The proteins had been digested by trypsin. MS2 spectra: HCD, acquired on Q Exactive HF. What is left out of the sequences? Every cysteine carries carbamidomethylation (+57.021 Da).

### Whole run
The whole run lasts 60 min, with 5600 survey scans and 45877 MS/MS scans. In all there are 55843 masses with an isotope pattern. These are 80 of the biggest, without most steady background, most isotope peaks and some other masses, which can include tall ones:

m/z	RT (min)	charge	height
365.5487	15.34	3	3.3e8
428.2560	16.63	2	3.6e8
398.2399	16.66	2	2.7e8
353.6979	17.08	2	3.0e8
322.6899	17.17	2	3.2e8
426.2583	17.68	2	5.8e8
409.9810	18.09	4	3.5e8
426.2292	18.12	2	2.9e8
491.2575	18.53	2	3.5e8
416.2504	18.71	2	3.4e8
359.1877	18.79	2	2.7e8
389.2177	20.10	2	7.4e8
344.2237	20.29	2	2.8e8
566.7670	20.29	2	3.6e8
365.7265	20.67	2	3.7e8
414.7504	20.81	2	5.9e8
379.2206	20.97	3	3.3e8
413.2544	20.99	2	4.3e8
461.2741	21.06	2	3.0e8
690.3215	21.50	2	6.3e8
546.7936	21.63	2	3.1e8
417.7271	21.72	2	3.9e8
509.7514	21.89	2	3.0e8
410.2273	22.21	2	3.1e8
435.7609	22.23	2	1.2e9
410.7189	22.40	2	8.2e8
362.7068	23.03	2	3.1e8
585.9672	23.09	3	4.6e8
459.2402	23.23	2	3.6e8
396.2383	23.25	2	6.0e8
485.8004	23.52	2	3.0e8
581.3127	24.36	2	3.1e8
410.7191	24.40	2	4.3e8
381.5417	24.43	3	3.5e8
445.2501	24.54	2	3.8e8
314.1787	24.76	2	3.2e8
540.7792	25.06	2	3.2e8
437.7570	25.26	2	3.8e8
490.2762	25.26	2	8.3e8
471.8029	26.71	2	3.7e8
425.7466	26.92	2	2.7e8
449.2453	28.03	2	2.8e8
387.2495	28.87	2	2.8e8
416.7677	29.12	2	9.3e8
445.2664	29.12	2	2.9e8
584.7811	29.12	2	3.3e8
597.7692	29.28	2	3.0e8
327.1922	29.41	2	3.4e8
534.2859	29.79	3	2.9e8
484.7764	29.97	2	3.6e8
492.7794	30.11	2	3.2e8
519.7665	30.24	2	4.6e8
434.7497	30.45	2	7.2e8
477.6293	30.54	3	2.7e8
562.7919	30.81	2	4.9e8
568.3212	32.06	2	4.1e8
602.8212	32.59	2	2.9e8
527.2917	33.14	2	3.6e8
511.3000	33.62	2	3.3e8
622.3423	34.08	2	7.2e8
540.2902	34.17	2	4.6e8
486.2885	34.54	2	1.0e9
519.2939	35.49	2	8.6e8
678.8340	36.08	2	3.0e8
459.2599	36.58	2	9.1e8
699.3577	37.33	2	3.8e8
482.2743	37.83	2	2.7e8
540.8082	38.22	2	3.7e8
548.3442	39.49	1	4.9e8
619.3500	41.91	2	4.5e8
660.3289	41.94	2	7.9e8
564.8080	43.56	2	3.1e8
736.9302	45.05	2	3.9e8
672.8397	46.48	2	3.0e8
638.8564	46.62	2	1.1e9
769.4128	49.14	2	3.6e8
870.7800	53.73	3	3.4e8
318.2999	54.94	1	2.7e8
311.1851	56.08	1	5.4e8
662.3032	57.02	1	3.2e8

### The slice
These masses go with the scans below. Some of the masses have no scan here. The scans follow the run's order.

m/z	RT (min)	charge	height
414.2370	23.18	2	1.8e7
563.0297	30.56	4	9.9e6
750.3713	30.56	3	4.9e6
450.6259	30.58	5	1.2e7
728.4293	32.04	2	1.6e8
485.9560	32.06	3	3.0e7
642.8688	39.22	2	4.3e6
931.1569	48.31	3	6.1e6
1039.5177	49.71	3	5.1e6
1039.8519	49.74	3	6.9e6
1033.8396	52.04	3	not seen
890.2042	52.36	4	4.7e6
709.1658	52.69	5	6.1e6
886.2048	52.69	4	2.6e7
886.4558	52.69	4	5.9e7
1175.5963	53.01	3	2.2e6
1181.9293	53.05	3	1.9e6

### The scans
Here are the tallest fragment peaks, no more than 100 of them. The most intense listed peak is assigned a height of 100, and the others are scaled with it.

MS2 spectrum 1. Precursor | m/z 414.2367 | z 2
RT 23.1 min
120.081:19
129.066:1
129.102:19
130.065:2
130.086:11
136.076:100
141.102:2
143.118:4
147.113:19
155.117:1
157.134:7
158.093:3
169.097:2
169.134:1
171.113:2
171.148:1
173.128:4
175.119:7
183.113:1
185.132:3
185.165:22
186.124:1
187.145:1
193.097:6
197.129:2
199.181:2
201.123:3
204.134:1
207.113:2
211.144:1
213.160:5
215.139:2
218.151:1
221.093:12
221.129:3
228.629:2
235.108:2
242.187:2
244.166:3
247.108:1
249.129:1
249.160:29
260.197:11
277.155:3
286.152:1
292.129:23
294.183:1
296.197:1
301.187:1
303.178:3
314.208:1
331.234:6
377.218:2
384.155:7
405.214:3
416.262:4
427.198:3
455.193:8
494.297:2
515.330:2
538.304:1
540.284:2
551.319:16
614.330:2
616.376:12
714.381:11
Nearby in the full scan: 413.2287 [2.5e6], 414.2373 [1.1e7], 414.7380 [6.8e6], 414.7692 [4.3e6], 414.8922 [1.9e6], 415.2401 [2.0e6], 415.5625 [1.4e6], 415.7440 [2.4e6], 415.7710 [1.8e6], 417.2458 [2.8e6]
Top hit: LYGYAIK, 0.99
Explained peaks: 147.113 -> y1 | 260.197 -> y2 | 331.234 -> y3 | 494.297 -> y4 | 551.319 -> y5 | 714.381 -> y6 | 277.155 -> b2 | 129.102 -> y1-18 | 130.086 -> y1-17 | 242.187 -> y2-18 | 314.208 -> y3-17 | 249.160 -> a2 | 193.097 -> int(YG-28) | 207.113 -> int(YA-28) | 221.093 -> int(YG) | 235.108 -> int(YA) | 292.129 -> int(GYA) | 384.155 -> int(YGY) | 405.214 -> int(GYAI) | 455.193 -> int(YGYA) | 136.076 -> imm. Y

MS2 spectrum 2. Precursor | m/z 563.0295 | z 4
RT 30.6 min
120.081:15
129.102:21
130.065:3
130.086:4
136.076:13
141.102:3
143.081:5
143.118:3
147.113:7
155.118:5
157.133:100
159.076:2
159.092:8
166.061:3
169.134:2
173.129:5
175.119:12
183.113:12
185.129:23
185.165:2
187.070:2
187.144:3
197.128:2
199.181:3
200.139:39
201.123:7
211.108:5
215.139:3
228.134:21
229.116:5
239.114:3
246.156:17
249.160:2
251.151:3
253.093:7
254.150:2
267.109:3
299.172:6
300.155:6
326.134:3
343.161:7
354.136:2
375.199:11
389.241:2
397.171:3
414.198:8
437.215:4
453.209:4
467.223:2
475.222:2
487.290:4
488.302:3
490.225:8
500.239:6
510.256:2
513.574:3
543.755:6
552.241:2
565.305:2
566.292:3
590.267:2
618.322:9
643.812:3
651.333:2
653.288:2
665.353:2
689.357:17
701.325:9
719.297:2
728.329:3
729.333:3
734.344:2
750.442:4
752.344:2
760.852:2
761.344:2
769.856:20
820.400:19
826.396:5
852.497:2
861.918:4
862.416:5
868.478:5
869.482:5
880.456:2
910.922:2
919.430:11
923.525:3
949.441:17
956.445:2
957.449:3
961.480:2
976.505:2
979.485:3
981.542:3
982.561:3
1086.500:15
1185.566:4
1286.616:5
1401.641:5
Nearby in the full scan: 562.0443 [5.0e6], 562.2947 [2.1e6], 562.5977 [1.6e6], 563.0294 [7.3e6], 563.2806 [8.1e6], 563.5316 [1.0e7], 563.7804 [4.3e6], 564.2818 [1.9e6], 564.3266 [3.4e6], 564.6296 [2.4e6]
Top hit: ALNLDAIHDTVHEMAKDEAR, 0.99
Explained peaks: 175.119 -> y1 | 246.156 -> y2 | 375.199 -> y3 | 490.225 -> y4 | 618.322 -> y5 | 689.357 -> y6 | 820.400 -> y7 | 949.441 -> y8 | 475.222 -> y8^2+ | 1086.500 -> y9 | 543.755 -> y9^2+ | 1185.566 -> y10 | 1286.616 -> y11 | 643.812 -> y11^2+ | 1401.641 -> y12 | 701.325 -> y12^2+ | 769.856 -> y13^2+ | 513.574 -> y13^3+ | 826.396 -> y14^2+ | 861.918 -> y15^2+ | 919.430 -> y16^2+ | 185.129 -> b2 | 299.172 -> b3 | 760.852 -> y13-18^2+ | 761.344 -> y13-17^2+ | 910.922 -> y16-17^2+ | 510.256 -> b5-17 | 157.133 -> a2 | 159.076 -> int(DA-28) | 173.129 -> int(TV-28) | 183.113 -> int(TV-18) | 187.070 -> int(DA) | 200.139 -> int(AK) | 201.123 -> int(TV) | 228.134 -> int(LN) | 229.116 -> int(LD) | 239.114 -> int(HE-28) | 251.151 -> int(IH) | 253.093 -> int(HD) | 267.109 -> int(HE) | 300.155 -> int(LDA) | 343.161 -> int(NLD) | 414.198 -> int(NLDA) | 437.215 -> int(DAIH) | 453.209 -> int(HDTV) | 467.223 -> int(IHDT) | 862.416 -> y15^2+ isotope

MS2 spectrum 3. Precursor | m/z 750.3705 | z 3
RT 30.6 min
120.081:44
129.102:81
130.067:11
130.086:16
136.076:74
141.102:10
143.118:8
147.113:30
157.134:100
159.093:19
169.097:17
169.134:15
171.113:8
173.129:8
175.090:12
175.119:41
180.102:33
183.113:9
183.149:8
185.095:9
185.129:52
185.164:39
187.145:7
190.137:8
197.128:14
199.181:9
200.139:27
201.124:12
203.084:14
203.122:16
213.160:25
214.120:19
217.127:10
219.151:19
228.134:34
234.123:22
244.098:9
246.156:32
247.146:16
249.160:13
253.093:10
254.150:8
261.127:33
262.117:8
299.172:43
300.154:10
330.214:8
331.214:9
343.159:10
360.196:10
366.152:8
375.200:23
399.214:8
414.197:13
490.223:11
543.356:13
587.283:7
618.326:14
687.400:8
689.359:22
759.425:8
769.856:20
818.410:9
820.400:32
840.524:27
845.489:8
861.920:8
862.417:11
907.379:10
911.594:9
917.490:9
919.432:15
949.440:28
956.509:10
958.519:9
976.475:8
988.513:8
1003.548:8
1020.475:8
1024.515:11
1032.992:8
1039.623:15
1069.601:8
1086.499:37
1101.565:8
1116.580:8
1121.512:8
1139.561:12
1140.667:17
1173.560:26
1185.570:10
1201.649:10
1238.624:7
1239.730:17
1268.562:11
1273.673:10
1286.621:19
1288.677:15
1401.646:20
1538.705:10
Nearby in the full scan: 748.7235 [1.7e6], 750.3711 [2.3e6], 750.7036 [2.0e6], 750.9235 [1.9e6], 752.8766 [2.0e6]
The same neutral mass as scan 2, in a different charge state and at about the same time. The peaks in common include scan 2's y8, y9, y10, y11, y12, y13^2+, y15^2+ and y16^2+.
Top hit: ALNLDAIHDTVHEMAKDEAR, 0.99
Explained peaks: 175.119 -> y1 | 246.156 -> y2 | 375.200 -> y3 | 490.223 -> y4 | 618.326 -> y5 | 689.359 -> y6 | 820.400 -> y7 | 949.440 -> y8 | 1086.499 -> y9 | 1185.570 -> y10 | 1286.621 -> y11 | 1401.646 -> y12 | 1538.705 -> y13 | 769.856 -> y13^2+ | 861.920 -> y15^2+ | 919.432 -> y16^2+ | 1032.992 -> y18^2+ | 185.129 -> b2 | 299.172 -> b3 | 157.134 -> a2 | 300.154 -> int(LDA) | 414.197 -> int(NLDA) | 862.417 -> y15^2+ isotope

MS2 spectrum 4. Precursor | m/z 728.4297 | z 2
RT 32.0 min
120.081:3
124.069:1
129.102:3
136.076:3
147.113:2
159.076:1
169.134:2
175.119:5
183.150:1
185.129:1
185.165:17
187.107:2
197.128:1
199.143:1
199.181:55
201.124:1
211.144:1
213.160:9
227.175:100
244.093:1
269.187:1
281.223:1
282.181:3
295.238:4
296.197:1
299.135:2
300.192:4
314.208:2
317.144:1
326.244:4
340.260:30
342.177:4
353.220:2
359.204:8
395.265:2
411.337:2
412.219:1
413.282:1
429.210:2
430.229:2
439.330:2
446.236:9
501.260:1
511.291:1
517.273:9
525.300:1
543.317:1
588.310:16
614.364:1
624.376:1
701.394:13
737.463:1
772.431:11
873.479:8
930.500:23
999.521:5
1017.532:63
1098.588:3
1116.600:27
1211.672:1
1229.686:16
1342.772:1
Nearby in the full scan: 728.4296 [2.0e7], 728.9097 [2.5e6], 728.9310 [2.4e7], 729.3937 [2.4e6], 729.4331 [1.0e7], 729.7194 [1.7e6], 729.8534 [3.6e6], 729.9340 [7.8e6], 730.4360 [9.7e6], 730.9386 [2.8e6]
Top hit: ILLVSGTALAASPSR, 0.99
Explained peaks: 175.119 -> y1 | 359.204 -> y3 | 446.236 -> y4 | 517.273 -> y5 | 588.310 -> y6 | 701.394 -> y7 | 772.431 -> y8 | 873.479 -> y9 | 930.500 -> y10 | 1017.532 -> y11 | 1116.600 -> y12 | 1229.686 -> y13 | 1342.772 -> y14 | 227.175 -> b2 | 340.260 -> b3 | 439.330 -> b4 | 342.177 -> y3-17 | 429.210 -> y4-17 | 999.521 -> y11-18 | 1098.588 -> y12-18 | 1211.672 -> y13-18 | 199.181 -> a2 | 159.076 -> int(GT) | 185.129 -> int(AL) | 185.165 -> int(LV-28) | 187.107 -> int(VS) | 213.160 -> int(LV) | 282.181 -> int(LVS-18) | 300.192 -> int(LVS) | 317.144 -> int(SGTA) | 326.244 -> int(LLV)

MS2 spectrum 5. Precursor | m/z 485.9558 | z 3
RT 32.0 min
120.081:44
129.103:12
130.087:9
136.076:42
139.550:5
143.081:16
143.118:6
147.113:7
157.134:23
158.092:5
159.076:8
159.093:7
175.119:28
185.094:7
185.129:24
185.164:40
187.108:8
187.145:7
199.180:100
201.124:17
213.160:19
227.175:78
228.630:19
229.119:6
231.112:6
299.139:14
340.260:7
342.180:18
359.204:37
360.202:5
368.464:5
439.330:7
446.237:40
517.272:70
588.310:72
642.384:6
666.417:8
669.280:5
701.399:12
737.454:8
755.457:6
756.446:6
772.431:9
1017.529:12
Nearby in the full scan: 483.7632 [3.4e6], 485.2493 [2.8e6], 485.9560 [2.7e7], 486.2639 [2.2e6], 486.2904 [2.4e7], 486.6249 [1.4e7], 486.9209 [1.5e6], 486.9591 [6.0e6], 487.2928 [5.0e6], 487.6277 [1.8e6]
The same neutral mass as scan 4, at another charge and at about the same time. Shared peaks include scan 4's y1, y3, y4, y5, y6, y7, y8 and y11.
Top hit: ILLVSGTALAASPSR, 0.99
Explained peaks: 175.119 -> y1 | 359.204 -> y3 | 446.237 -> y4 | 517.272 -> y5 | 588.310 -> y6 | 701.399 -> y7 | 772.431 -> y8 | 1017.529 -> y11 | 227.175 -> b2 | 340.260 -> b3 | 439.330 -> b4 | 158.092 -> y1-17 | 342.180 -> y3-17 | 666.417 -> b7-18 | 737.454 -> b8-18 | 199.180 -> a2 | 143.081 -> int(AA) | 157.134 -> int(AL-28) | 159.076 -> int(GT) | 185.094 -> int(SP) | 185.129 -> int(AL) | 185.164 -> int(LV-28) | 187.108 -> int(VS) | 213.160 -> int(LV)

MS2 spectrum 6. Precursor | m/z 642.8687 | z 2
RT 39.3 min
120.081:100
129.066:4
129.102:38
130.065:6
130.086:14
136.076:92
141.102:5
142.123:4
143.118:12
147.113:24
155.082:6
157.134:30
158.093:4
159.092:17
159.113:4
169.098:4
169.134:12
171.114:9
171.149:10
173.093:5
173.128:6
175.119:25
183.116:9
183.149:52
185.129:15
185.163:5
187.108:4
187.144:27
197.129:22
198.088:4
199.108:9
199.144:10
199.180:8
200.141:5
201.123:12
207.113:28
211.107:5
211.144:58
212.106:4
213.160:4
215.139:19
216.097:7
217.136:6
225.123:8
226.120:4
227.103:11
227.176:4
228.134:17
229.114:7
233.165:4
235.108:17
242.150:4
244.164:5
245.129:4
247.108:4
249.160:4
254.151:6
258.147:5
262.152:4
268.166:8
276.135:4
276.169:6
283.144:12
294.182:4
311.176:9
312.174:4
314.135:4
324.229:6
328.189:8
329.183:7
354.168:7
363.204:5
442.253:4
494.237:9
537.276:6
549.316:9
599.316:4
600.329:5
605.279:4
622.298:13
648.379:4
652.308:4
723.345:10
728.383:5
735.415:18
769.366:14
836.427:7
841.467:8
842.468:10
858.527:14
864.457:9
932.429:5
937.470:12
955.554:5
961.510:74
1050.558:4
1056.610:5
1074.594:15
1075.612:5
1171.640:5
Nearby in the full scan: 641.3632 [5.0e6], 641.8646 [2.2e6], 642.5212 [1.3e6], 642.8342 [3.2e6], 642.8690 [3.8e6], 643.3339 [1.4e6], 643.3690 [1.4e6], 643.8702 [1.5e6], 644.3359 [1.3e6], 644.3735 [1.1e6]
Top hit: LPLPESVGGFLR, 0.99
Explained peaks: 175.119 -> y1 | 549.316 -> y5 | 648.379 -> y6 | 735.415 -> y7 | 864.457 -> y8 | 961.510 -> y9 | 1074.594 -> y10 | 1171.640 -> y11 | 211.144 -> b2 | 324.229 -> b3 | 158.093 -> y1-17 | 183.149 -> a2 | 314.135 -> int(PES) | 120.081 -> imm. F

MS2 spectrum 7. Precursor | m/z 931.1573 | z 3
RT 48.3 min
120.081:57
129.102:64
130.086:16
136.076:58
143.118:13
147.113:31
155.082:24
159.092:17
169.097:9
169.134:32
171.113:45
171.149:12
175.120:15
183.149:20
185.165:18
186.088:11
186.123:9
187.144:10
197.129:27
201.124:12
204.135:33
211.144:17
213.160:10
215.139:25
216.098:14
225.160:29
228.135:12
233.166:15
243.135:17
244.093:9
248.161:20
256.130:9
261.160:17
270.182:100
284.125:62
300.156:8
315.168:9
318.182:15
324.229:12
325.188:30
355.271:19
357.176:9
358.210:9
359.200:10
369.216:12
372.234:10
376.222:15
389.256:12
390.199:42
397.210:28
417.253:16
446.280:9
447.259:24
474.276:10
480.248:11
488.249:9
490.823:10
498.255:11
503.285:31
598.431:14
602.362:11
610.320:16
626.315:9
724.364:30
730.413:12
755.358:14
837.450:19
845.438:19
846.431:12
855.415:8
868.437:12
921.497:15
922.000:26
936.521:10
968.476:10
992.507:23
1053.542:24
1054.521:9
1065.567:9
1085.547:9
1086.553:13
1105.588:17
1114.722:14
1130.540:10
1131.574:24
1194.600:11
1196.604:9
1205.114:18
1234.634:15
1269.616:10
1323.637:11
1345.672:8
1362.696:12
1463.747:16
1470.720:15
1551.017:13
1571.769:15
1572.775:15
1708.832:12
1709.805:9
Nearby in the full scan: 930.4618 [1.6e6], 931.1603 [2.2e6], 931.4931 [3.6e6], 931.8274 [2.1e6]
Top hit: IGVIFGVGIGGIHTFEEEVINYAQTK, 0.99
Explained peaks: 147.113 -> y1 | 248.161 -> y2 | 376.222 -> y3 | 447.259 -> y4 | 610.320 -> y5 | 724.364 -> y6 | 837.450 -> y7 | 936.521 -> y8 | 1065.567 -> y9 | 1194.600 -> y10 | 1323.637 -> y11 | 1470.720 -> y12 | 1571.769 -> y13 | 1708.832 -> y14 | 968.476 -> y17^2+ | 1053.542 -> y19^2+ | 1131.574 -> y21^2+ | 1205.114 -> y22^2+ | 171.113 -> b2 | 270.182 -> b3 | 129.102 -> y1-18 | 130.086 -> y1-17 | 358.210 -> y3-18 | 359.200 -> y3-17 | 1196.604 -> y22-17^2+ | 143.118 -> a2 | 228.135 -> int(GIG) | 318.182 -> int(IFG) | 417.253 -> int(GVIF) | 120.081 -> imm. F | 136.076 -> imm. Y | 1572.775 -> y13 isotope

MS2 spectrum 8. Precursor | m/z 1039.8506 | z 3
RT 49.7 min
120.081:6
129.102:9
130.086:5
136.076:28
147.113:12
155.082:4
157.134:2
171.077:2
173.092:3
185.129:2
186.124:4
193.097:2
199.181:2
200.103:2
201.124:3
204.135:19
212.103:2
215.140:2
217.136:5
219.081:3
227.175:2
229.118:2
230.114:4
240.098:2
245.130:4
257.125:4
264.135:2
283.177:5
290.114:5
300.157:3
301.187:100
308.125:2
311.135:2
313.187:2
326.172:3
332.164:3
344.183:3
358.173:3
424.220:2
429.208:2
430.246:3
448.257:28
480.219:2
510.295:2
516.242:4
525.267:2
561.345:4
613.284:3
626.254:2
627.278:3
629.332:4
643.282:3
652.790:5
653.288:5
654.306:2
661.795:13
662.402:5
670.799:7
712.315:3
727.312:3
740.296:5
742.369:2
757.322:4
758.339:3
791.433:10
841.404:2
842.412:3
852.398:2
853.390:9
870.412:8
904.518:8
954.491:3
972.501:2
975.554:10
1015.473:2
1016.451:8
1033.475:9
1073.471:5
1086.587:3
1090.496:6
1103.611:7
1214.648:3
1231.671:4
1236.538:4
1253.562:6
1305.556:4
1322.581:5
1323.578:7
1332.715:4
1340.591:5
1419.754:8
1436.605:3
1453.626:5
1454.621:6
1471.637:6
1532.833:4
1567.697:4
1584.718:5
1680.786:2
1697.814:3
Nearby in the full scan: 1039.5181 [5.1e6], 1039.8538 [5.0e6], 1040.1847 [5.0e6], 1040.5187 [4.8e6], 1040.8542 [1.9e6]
Top hit: QYDVHNLYGYSMILSTQQAIETLFPGK picked at isotope +1, 0.99
Explained peaks: 147.113 -> y1 | 204.135 -> y2 | 301.187 -> y3 | 448.257 -> y4 | 561.345 -> y5 | 791.433 -> y7 | 904.518 -> y8 | 975.554 -> y9 | 1103.611 -> y10 | 1231.671 -> y11 | 1332.715 -> y12 | 1419.754 -> y13 | 1532.833 -> y14 | 643.282 -> b5 | 757.322 -> b6 | 870.412 -> b7 | 1033.475 -> b8 | 1090.496 -> b9 | 1253.562 -> b10 | 627.278 -> b10^2+ | 1340.591 -> b11 | 670.799 -> b11^2+ | 1471.637 -> b12 | 1584.718 -> b13 | 1697.814 -> b14 | 129.102 -> y1-18 | 130.086 -> y1-17 | 186.124 -> y2-18 | 283.177 -> y3-18 | 430.246 -> y4-18 | 1086.587 -> y10-17 | 1214.648 -> y11-17 | 626.254 -> b5-17 | 740.296 -> b6-17 | 852.398 -> b7-18 | 853.390 -> b7-17 | 1015.473 -> b8-18 | 1016.451 -> b8-17 | 1073.471 -> b9-17 | 1236.538 -> b10-17 | 1322.581 -> b11-18 | 1323.578 -> b11-17 | 661.795 -> b11-18^2+ | 1453.626 -> b12-18 | 727.312 -> b12-18^2+ | 1567.697 -> b13-17 | 1680.786 -> b14-17 | 264.135 -> a2 | 842.412 -> a7 | 155.082 -> int(PG) | 157.134 -> int(AI-28) | 185.129 -> int(AI) | 199.181 -> int(IL-28) | 200.103 -> int(QA) | 201.124 -> int(LS) | 212.103 -> int(TQ-18) | 215.140 -> int(TL) | 217.136 -> int(MI-28) | 219.081 -> int(SM) | 227.175 -> int(IL) | 230.114 -> int(TQ) | 245.130 -> int(MI) | 257.125 -> int(QQ) | 290.114 -> int(GYS-18) | 308.125 -> int(GYS) | 313.187 -> int(QAI) | 326.172 -> int(IET-18) | 332.164 -> int(SMI) | 344.183 -> int(IET) | 358.173 -> int(TQQ) | 429.208 -> int(TQQA) | 120.081 -> imm. F | 136.076 -> imm. Y | 1454.621 -> b12-18 isotope

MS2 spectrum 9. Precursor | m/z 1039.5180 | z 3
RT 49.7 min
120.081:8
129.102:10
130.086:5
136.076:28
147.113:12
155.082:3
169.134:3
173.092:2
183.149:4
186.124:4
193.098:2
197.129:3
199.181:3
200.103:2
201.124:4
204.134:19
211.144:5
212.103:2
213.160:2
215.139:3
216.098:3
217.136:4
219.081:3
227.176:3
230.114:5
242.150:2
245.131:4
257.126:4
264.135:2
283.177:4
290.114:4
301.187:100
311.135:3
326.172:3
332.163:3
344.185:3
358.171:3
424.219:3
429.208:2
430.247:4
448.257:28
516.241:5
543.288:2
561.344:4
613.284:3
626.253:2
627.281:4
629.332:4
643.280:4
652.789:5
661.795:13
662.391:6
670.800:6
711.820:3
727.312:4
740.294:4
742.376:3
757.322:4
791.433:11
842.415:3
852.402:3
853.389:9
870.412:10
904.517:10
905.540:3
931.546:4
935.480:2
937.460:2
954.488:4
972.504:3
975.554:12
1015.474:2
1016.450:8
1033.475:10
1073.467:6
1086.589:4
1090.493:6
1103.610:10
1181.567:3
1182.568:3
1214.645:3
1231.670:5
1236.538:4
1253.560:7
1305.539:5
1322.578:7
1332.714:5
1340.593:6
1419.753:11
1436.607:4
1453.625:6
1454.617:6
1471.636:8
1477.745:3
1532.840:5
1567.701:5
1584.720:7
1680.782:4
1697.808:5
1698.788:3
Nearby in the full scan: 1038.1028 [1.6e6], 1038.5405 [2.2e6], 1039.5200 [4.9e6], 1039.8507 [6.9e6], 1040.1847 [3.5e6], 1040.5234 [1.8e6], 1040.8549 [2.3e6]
Top hit: QYDVHNLYGYSMILSTQQAIETLFPGK, 0.99
Explained peaks: 147.113 -> y1 | 204.134 -> y2 | 301.187 -> y3 | 448.257 -> y4 | 561.344 -> y5 | 662.391 -> y6 | 791.433 -> y7 | 904.517 -> y8 | 975.554 -> y9 | 1103.610 -> y10 | 1231.670 -> y11 | 1332.714 -> y12 | 1419.753 -> y13 | 1532.840 -> y14 | 643.280 -> b5 | 757.322 -> b6 | 870.412 -> b7 | 1033.475 -> b8 | 1090.493 -> b9 | 1253.560 -> b10 | 627.281 -> b10^2+ | 1340.593 -> b11 | 670.800 -> b11^2+ | 1471.636 -> b12 | 1584.720 -> b13 | 1697.808 -> b14 | 129.102 -> y1-18 | 130.086 -> y1-17 | 186.124 -> y2-18 | 283.177 -> y3-18 | 430.247 -> y4-18 | 1086.589 -> y10-17 | 1214.645 -> y11-17 | 626.253 -> b5-17 | 740.294 -> b6-17 | 852.402 -> b7-18 | 853.389 -> b7-17 | 1015.474 -> b8-18 | 1016.450 -> b8-17 | 1073.467 -> b9-17 | 1236.538 -> b10-17 | 1322.578 -> b11-18 | 661.795 -> b11-18^2+ | 1453.625 -> b12-18 | 1454.617 -> b12-17 | 727.312 -> b12-18^2+ | 1567.701 -> b13-17 | 1680.782 -> b14-17 | 264.135 -> a2 | 842.415 -> a7 | 155.082 -> int(PG) | 197.129 -> int(TL-18) | 199.181 -> int(IL-28) | 200.103 -> int(QA) | 201.124 -> int(LS) | 212.103 -> int(TQ-18) | 215.139 -> int(TL) | 217.136 -> int(MI-28) | 219.081 -> int(SM) | 227.176 -> int(IL) | 230.114 -> int(TQ) | 245.131 -> int(MI) | 257.126 -> int(QQ) | 332.163 -> int(SMI) | 358.171 -> int(TQQ) | 429.208 -> int(TQQA) | 120.081 -> imm. F | 136.076 -> imm. Y

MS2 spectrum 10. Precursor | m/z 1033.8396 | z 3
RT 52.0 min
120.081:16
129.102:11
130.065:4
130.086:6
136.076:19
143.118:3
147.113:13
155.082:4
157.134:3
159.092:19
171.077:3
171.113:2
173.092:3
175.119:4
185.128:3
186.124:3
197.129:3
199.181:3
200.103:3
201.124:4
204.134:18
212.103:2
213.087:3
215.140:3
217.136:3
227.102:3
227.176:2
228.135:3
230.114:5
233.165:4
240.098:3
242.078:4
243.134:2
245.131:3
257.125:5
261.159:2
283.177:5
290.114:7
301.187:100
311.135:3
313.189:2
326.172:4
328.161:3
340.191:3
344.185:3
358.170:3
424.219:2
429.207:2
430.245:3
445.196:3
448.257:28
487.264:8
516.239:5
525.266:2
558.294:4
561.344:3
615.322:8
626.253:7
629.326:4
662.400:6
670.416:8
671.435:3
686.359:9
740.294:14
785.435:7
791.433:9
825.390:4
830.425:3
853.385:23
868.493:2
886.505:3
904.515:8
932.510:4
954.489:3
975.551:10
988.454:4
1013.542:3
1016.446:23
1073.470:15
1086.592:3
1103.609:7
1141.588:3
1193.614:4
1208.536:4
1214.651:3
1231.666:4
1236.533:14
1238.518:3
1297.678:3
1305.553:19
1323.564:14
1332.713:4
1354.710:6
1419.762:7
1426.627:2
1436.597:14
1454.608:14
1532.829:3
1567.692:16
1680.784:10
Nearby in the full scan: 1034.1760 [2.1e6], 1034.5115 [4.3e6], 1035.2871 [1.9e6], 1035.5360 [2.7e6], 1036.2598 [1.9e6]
Against scan 9, this peptide measures about 17.04 Da lighter. The peaks in common include scan 9's y7, y8, y9, y10, y11, y12, y13 and y14. Shifted by that mass: that scan's b5 to 626.253, b6 to 740.294, b7 to 853.385, b8 to 1016.446, b9 to 1073.470.
Top hit: [Gln->pyro-Glu]-QYDVHNLYGYSMILSTQQAIETLFPGK, 0.99
Explained peaks: 147.113 -> y1 | 204.134 -> y2 | 301.187 -> y3 | 448.257 -> y4 | 561.344 -> y5 | 791.433 -> y7 | 904.515 -> y8 | 975.551 -> y9 | 1103.609 -> y10 | 1231.666 -> y11 | 1332.713 -> y12 | 1419.762 -> y13 | 1532.829 -> y14 | 932.510 -> y17^2+ | 626.253 -> b5 | 740.294 -> b6 | 853.385 -> b7 | 1016.446 -> b8 | 1073.470 -> b9 | 1236.533 -> b10 | 1323.564 -> b11 | 1454.608 -> b12 | 1567.692 -> b13 | 1680.784 -> b14 | 129.102 -> y1-18 | 130.086 -> y1-17 | 186.124 -> y2-18 | 283.177 -> y3-18 | 430.245 -> y4-18 | 886.505 -> y8-18 | 1086.592 -> y10-17 | 1214.651 -> y11-17 | 1305.553 -> b11-18 | 1436.597 -> b12-18 | 825.390 -> a7 | 988.454 -> a8 | 1208.536 -> a10 | 155.082 -> int(PG) | 157.134 -> int(AI-28) | 185.128 -> int(AI) | 197.129 -> int(TL-18) | 199.181 -> int(IL-28) | 200.103 -> int(QA) | 201.124 -> int(LS) | 212.103 -> int(TQ-18) | 215.140 -> int(TL) | 217.136 -> int(MI-28) | 227.176 -> int(IL) | 228.135 -> int(NL) | 230.114 -> int(TQ) | 233.165 -> int(LF-28) | 243.134 -> int(IE) | 245.131 -> int(MI) | 257.125 -> int(QQ) | 261.159 -> int(LF) | 313.189 -> int(QAI) | 328.161 -> int(QQA) | 358.170 -> int(TQQ) | 429.207 -> int(TQQA) | 120.081 -> imm. F | 136.076 -> imm. Y

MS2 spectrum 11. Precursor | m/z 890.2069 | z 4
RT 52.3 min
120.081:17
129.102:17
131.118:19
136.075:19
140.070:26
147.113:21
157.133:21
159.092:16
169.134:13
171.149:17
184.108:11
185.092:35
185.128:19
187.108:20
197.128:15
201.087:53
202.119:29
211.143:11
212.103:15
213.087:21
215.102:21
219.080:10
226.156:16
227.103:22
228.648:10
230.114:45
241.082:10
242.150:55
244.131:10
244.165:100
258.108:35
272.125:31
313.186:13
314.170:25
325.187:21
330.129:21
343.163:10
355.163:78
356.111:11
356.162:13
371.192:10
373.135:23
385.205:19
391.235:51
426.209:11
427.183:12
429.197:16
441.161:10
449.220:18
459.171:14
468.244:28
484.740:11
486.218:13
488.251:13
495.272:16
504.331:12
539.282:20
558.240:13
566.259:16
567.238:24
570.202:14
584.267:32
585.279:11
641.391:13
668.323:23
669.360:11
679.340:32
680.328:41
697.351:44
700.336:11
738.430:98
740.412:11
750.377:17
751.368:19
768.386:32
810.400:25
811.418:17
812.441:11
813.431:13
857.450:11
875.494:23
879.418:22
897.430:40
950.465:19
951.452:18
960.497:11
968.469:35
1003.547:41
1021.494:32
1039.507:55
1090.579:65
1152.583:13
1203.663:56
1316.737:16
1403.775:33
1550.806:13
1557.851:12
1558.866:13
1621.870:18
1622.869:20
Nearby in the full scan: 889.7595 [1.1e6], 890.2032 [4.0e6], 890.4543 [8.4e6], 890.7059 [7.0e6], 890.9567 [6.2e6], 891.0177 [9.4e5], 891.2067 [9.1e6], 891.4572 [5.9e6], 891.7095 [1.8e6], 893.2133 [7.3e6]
Top hit: QTPEQIAEAALQEDVDVVAM[Oxidation]SILSGAHPHLFPK, 0.90; or QTPEQIAEAALQEDVNVVAM[Oxidation]SILSGAHPHLFPK picked at isotope +1, 0.05
The fragments do not clearly separate these candidates.
Explained peaks (first sequence): 147.113 -> y1 | 244.165 -> y2 | 391.235 -> y3 | 738.430 -> y6 | 875.494 -> y7 | 1003.547 -> y9 | 1090.579 -> y10 | 1203.663 -> y11 | 1316.737 -> y12 | 1403.775 -> y13 | 1550.806 -> y14 | 230.114 -> b2 | 584.267 -> b5 | 697.351 -> b6 | 768.386 -> b7 | 897.430 -> b8 | 968.469 -> b9 | 1039.507 -> b10 | 1152.583 -> b11 | 129.102 -> y1-18 | 226.156 -> y2-18 | 1557.851 -> y15-64 | 212.103 -> b2-18 | 213.087 -> b2-17 | 566.259 -> b5-18 | 567.238 -> b5-17 | 679.340 -> b6-18 | 680.328 -> b6-17 | 750.377 -> b7-18 | 751.368 -> b7-17 | 879.418 -> b8-18 | 950.465 -> b9-18 | 951.452 -> b9-17 | 1021.494 -> b10-18 | 202.119 -> a2 | 669.360 -> a6 | 157.133 -> int(IA-28) | 185.128 -> int(IA) | 187.108 -> int(DV-28) | 201.087 -> int(AE) | 215.102 -> int(DV) | 219.080 -> int(AM[Oxidation]) | 227.103 -> int(PE) | 242.150 -> int(QI) | 258.108 -> int(EQ) | 272.125 -> int(AEA) | 313.186 -> int(QIA) | 314.170 -> int(IAE) | 330.129 -> int(DVD) | 343.163 -> int(AEAA) | 355.163 -> int(PEQ) | 371.192 -> int(EQI) | 373.135 -> int(QED) | 385.205 -> int(IAEA) | 429.197 -> int(DVDV) | 459.171 -> int(EDVD) | 468.244 -> int(PEQI) | 486.218 -> int(LQED) | 495.272 -> int(PHLF) | 539.282 -> int(PEQIA) | 668.323 -> int(PEQIAE) | 120.081 -> imm. F | 1558.866 -> y15-64 isotope

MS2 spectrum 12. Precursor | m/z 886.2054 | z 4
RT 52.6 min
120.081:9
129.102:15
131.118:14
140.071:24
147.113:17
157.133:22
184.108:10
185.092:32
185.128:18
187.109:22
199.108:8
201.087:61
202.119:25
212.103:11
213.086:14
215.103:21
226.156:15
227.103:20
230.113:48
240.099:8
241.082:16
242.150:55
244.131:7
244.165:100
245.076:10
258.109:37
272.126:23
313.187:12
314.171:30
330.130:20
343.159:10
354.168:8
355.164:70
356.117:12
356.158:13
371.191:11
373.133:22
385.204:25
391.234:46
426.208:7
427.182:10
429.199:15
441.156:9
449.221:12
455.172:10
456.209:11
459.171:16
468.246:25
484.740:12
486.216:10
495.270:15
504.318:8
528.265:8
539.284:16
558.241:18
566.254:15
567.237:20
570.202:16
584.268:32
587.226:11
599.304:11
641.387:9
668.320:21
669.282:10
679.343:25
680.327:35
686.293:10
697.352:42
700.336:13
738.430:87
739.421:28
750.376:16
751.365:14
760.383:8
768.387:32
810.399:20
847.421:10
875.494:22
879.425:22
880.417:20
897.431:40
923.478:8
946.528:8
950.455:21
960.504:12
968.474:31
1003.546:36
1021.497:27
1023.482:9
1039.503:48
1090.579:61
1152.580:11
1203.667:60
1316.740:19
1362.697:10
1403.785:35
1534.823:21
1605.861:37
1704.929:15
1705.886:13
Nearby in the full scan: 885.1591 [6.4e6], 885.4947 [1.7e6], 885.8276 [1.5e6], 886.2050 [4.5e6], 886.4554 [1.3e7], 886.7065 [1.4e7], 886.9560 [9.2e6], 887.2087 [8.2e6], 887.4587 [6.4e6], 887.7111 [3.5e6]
Relative to scan 11, this peptide measures about 16.01 Da lighter. The peaks in common include scan 11's y3, y6, y7, y9, y10, y11, y12 and y13. Moved by the same mass: that scan's y14 to 1534.823.
Top hit: QTPEQIAEAALQEDVDVVAMSILSGAHPHLFPK, 0.99
Explained peaks: 147.113 -> y1 | 244.165 -> y2 | 391.234 -> y3 | 504.318 -> y4 | 738.430 -> y6 | 875.494 -> y7 | 946.528 -> y8 | 1003.546 -> y9 | 1090.579 -> y10 | 1203.667 -> y11 | 1316.740 -> y12 | 1403.785 -> y13 | 1534.823 -> y14 | 1605.861 -> y15 | 1704.929 -> y16 | 230.113 -> b2 | 456.209 -> b4 | 584.268 -> b5 | 697.352 -> b6 | 768.387 -> b7 | 897.431 -> b8 | 968.474 -> b9 | 1039.503 -> b10 | 1152.580 -> b11 | 129.102 -> y1-18 | 226.156 -> y2-18 | 212.103 -> b2-18 | 213.086 -> b2-17 | 566.254 -> b5-18 | 567.237 -> b5-17 | 679.343 -> b6-18 | 680.327 -> b6-17 | 750.376 -> b7-18 | 751.365 -> b7-17 | 879.425 -> b8-18 | 950.455 -> b9-18 | 1021.497 -> b10-18 | 202.119 -> a2 | 157.133 -> int(IA-28) | 185.128 -> int(IA) | 187.109 -> int(DV-28) | 199.108 -> int(TP) | 201.087 -> int(AE) | 215.103 -> int(DV) | 227.103 -> int(PE) | 240.099 -> int(EQ-18) | 242.150 -> int(QI) | 245.076 -> int(ED) | 258.109 -> int(EQ) | 272.126 -> int(AEA) | 313.187 -> int(QIA) | 314.171 -> int(IAE) | 330.130 -> int(DVD) | 343.159 -> int(AEAA) | 355.164 -> int(PEQ) | 371.191 -> int(EQI) | 373.133 -> int(QED) | 429.199 -> int(DVDV) | 459.171 -> int(EDVD) | 468.246 -> int(PEQI) | 495.270 -> int(PHLF) | 539.284 -> int(PEQIA) | 120.081 -> imm. F

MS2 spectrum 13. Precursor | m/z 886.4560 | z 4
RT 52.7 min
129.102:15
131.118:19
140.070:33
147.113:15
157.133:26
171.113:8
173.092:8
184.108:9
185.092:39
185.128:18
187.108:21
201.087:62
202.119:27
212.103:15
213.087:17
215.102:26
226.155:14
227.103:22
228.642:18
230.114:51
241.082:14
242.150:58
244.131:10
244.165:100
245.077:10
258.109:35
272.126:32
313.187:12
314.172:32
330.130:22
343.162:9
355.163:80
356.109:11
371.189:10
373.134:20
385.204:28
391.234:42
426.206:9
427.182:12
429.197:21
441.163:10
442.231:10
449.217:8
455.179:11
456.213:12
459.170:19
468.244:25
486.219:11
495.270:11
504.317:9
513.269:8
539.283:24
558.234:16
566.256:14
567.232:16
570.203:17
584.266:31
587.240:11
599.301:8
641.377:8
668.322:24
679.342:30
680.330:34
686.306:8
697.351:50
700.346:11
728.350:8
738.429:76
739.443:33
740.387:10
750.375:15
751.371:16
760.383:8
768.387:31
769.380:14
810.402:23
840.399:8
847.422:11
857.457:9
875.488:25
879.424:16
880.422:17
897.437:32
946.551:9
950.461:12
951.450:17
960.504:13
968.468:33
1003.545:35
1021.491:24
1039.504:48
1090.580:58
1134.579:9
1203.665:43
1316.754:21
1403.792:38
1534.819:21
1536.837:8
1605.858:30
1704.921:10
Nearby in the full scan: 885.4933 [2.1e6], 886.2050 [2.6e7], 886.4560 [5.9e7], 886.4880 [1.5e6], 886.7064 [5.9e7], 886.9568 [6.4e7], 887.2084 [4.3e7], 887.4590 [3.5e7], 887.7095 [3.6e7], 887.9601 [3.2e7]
Top hit: QTPEQIAEAALQEDVDVVAMSILSGAHPHLFPK picked at isotope +1, 0.99
Explained peaks: 147.113 -> y1 | 244.165 -> y2 | 391.234 -> y3 | 504.317 -> y4 | 641.377 -> y5 | 738.429 -> y6 | 875.488 -> y7 | 1003.545 -> y9 | 1090.580 -> y10 | 1203.665 -> y11 | 1316.754 -> y12 | 1534.819 -> y14 | 1605.858 -> y15 | 1704.921 -> y16 | 230.114 -> b2 | 456.213 -> b4 | 584.266 -> b5 | 697.351 -> b6 | 768.387 -> b7 | 897.437 -> b8 | 968.468 -> b9 | 1039.504 -> b10 | 129.102 -> y1-18 | 226.155 -> y2-18 | 212.103 -> b2-18 | 213.087 -> b2-17 | 566.256 -> b5-18 | 679.342 -> b6-18 | 680.330 -> b6-17 | 750.375 -> b7-18 | 879.424 -> b8-18 | 950.461 -> b9-18 | 951.450 -> b9-17 | 1021.491 -> b10-18 | 1134.579 -> b11-18 | 202.119 -> a2 | 157.133 -> int(IA-28) | 171.113 -> int(VA) | 173.092 -> int(AE-28) | 185.128 -> int(IA) | 187.108 -> int(DV-28) | 201.087 -> int(AE) | 215.102 -> int(DV) | 227.103 -> int(PE) | 242.150 -> int(QI) | 245.077 -> int(ED) | 258.109 -> int(EQ) | 272.126 -> int(AEA) | 313.187 -> int(QIA) | 314.172 -> int(IAE) | 330.130 -> int(DVD) | 343.162 -> int(AEAA) | 355.163 -> int(PEQ) | 373.134 -> int(QED) | 429.197 -> int(DVDV) | 442.231 -> int(EQIA) | 459.170 -> int(EDVD) | 468.244 -> int(PEQI) | 486.219 -> int(LQED) | 495.270 -> int(PHLF) | 539.283 -> int(PEQIA) | 668.322 -> int(PEQIAE) | 880.422 -> b8-18 isotope

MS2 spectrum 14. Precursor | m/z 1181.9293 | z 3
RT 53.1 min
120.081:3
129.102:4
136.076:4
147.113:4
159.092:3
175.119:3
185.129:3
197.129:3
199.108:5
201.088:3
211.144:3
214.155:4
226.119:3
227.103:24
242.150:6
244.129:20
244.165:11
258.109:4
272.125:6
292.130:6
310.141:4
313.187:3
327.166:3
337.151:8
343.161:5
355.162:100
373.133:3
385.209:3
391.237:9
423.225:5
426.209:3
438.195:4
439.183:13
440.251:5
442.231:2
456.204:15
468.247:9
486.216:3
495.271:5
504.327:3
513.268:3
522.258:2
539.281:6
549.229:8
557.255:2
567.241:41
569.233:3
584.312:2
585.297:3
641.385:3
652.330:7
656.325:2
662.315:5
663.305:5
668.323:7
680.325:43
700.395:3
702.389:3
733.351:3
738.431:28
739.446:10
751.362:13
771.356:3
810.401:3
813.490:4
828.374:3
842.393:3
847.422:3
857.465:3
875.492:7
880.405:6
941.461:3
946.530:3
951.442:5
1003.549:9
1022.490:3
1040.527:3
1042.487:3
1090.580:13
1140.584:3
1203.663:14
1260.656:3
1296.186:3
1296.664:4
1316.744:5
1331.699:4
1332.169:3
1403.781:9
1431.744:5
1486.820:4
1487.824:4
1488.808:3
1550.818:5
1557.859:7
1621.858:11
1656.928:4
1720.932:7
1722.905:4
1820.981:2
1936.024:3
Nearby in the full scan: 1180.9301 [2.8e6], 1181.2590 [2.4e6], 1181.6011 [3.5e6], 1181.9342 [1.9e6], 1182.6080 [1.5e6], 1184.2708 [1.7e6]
Top hit: Q[Deamidated]TPEQIAEAALQEDVDVVAMSILSGAHPHLFPK picked at isotope +1, 0.45; or QTPEQ[Deamidated]IAEAALQEDVDVVAMSILSGAHPHLFPK picked at isotope +1, 0.25; or QTPEQIAEAALQ[Deamidated]EDVDVVAMSILSGAHPHLFPK picked at isotope +1, 0.15; or QTPEQIAEAALQEDVDVVAMSILSGAHPHLFPK picked at isotope +2, 0.05
Either deamidation, or the instrument picked a heavier isotope.
Explained peaks (first sequence): 147.113 -> y1 | 244.165 -> y2 | 391.237 -> y3 | 504.327 -> y4 | 641.385 -> y5 | 738.431 -> y6 | 875.492 -> y7 | 946.530 -> y8 | 1003.549 -> y9 | 1090.580 -> y10 | 1203.663 -> y11 | 1316.744 -> y12 | 1403.781 -> y13 | 702.389 -> y13^2+ | 129.102 -> y1-18 | 310.141 -> b3-18 | 439.183 -> b4-18 | 567.241 -> b5-18 | 680.325 -> b6-18 | 751.362 -> b7-18 | 880.405 -> b8-18 | 951.442 -> b9-18 | 1022.490 -> b10-18 | 272.125 -> int(AEA) | 313.187 -> int(QIA) | 337.151 -> int(PEQ-18) | 343.161 -> int(AEAA) | 355.162 -> int(PEQ) | 373.133 -> int(QED) | 385.209 -> int(IAEA) | 442.231 -> int(EQIA) | 468.247 -> int(PEQI) | 486.216 -> int(LQED) | 495.271 -> int(PHLF) | 539.281 -> int(PEQIA) | 668.323 -> int(PEQIAE) | 120.081 -> imm. F

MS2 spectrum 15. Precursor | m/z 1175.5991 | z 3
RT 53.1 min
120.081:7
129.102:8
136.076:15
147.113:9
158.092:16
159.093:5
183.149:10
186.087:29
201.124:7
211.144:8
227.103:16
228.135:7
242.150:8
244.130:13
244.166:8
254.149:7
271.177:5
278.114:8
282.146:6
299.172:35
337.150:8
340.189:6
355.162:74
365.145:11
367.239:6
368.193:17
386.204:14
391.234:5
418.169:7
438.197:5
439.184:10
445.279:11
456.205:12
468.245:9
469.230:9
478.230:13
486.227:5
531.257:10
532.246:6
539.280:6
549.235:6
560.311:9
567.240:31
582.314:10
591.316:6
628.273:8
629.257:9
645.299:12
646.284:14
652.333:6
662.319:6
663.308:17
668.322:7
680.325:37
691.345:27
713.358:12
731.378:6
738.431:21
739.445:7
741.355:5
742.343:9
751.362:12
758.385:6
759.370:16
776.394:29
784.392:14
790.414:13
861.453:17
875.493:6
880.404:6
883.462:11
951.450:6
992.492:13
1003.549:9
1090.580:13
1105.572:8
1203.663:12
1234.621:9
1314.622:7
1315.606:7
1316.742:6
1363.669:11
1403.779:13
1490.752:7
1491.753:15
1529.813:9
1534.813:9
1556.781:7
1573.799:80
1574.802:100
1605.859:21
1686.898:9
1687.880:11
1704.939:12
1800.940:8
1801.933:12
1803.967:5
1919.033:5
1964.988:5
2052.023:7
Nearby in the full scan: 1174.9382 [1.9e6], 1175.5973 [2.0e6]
Relative to scan 12, the neutral mass is about 17.02 Da lighter. Recurring here: that scan's y9, y10, y11, y12, y13, y14, y15 and y16. Shifted by that mass: scan 12's b4 to 439.184, b5 to 567.240, b6 to 680.325, b7 to 751.362, b8 to 880.404.
Top hit: [Gln->pyro-Glu]-QTPEQIAEAALQEDVDVVAMSILSGAHPHLFPK, 0.99
Explained peaks: 147.113 -> y1 | 244.166 -> y2 | 391.234 -> y3 | 738.431 -> y6 | 875.493 -> y7 | 1003.549 -> y9 | 1090.580 -> y10 | 1203.663 -> y11 | 1316.742 -> y12 | 1403.779 -> y13 | 1534.813 -> y14 | 1605.859 -> y15 | 1704.939 -> y16 | 1919.033 -> y18 | 439.184 -> b4 | 567.240 -> b5 | 680.325 -> b6 | 751.362 -> b7 | 880.404 -> b8 | 951.450 -> b9 | 129.102 -> y1-18 | 549.235 -> b5-18 | 662.319 -> b6-18 | 282.146 -> a3 | 652.333 -> a6 | 337.150 -> int(PEQ-18) | 355.162 -> int(PEQ) | 468.245 -> int(PEQI) | 539.280 -> int(PEQIA) | 668.322 -> int(PEQIAE) | 120.081 -> imm. F

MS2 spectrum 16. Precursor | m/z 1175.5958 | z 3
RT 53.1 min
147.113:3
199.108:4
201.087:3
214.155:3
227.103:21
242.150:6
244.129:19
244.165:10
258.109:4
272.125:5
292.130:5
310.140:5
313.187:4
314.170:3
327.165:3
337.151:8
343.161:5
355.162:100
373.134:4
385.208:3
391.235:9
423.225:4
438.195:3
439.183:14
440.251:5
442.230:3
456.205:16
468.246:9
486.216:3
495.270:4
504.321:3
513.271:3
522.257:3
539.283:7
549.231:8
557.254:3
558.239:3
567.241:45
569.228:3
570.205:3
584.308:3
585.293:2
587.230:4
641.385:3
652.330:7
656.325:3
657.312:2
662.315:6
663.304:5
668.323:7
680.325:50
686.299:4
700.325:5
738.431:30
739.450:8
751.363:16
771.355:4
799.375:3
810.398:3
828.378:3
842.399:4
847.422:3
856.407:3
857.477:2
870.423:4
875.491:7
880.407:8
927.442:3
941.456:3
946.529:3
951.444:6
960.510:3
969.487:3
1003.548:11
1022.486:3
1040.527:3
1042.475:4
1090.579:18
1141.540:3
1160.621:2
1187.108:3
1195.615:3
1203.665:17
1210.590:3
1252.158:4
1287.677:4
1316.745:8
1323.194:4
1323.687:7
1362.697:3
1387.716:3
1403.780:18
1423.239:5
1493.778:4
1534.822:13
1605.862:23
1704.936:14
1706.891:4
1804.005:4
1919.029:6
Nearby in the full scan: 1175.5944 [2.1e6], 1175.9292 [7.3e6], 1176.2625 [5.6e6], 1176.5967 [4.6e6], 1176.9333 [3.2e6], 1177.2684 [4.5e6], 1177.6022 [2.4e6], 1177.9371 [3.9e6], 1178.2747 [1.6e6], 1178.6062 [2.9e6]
Same precursor as scan 15 and at about the same time. The peaks in common include that scan's y10, y11, y12, y13, y14, y15, y16 and y18.
Top hit: [Gln->pyro-Glu]-QTPEQIAEAALQEDVDVVAMSILSGAHPHLFPK, 0.99
Explained peaks: 147.113 -> y1 | 244.165 -> y2 | 391.235 -> y3 | 504.321 -> y4 | 641.385 -> y5 | 738.431 -> y6 | 875.491 -> y7 | 946.529 -> y8 | 1003.548 -> y9 | 1090.579 -> y10 | 1203.665 -> y11 | 1316.745 -> y12 | 1403.780 -> y13 | 1534.822 -> y14 | 1605.862 -> y15 | 1704.936 -> y16 | 1804.005 -> y17 | 1919.029 -> y18 | 1195.615 -> y22^2+ | 1252.158 -> y23^2+ | 1287.677 -> y24^2+ | 1323.194 -> y25^2+ | 1387.716 -> y26^2+ | 1423.239 -> y27^2+ | 310.140 -> b3 | 439.183 -> b4 | 567.241 -> b5 | 680.325 -> b6 | 751.363 -> b7 | 880.407 -> b8 | 951.444 -> b9 | 1022.486 -> b10 | 1187.108 -> y22-17^2+ | 292.130 -> b3-18 | 549.231 -> b5-18 | 662.315 -> b6-18 | 663.304 -> b6-17 | 652.330 -> a6 | 199.108 -> int(TP) | 201.087 -> int(AE) | 214.155 -> int(QI-28) | 227.103 -> int(PE) | 242.150 -> int(QI) | 258.109 -> int(EQ) | 272.125 -> int(AEA) | 313.187 -> int(QIA) | 314.170 -> int(IAE) | 337.151 -> int(PEQ-18) | 343.161 -> int(AEAA) | 355.162 -> int(PEQ) | 373.134 -> int(QED) | 385.208 -> int(IAEA) | 442.230 -> int(EQIA) | 468.246 -> int(PEQI) | 495.270 -> int(PHLF) | 539.283 -> int(PEQIA) | 668.323 -> int(PEQIAE) | 1323.687 -> y25^2+ isotope

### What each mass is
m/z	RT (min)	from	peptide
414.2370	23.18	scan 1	LYGYAIK
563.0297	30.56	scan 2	ALNLDAIHDTVHEMAKDEAR
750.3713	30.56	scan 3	ALNLDAIHDTVHEMAKDEAR
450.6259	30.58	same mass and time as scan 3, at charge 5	ALNLDAIHDTVHEMAKDEAR
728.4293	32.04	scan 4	ILLVSGTALAASPSR
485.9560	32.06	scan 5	ILLVSGTALAASPSR
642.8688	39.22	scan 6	LPLPESVGGFLR
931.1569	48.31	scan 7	IGVIFGVGIGGIHTFEEEVINYAQTK
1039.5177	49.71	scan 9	QYDVHNLYGYSMILSTQQAIETLFPGK
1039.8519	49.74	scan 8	QYDVHNLYGYSMILSTQQAIETLFPGK picked at isotope +1
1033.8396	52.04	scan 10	[Gln->pyro-Glu]-QYDVHNLYGYSMILSTQQAIETLFPGK
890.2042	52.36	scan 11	QTPEQIAEAALQEDVDVVAM[Oxidation]SILSGAHPHLFPK
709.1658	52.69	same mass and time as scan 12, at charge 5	QTPEQIAEAALQEDVDVVAMSILSGAHPHLFPK
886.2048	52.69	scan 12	QTPEQIAEAALQEDVDVVAMSILSGAHPHLFPK
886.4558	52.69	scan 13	QTPEQIAEAALQEDVDVVAMSILSGAHPHLFPK picked at isotope +1
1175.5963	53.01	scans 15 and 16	[Gln->pyro-Glu]-QTPEQIAEAALQEDVDVVAMSILSGAHPHLFPK
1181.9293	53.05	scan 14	Q[Deamidated]TPEQIAEAALQEDVDVVAMSILSGAHPHLFPK picked at isotope +1 (uncertain)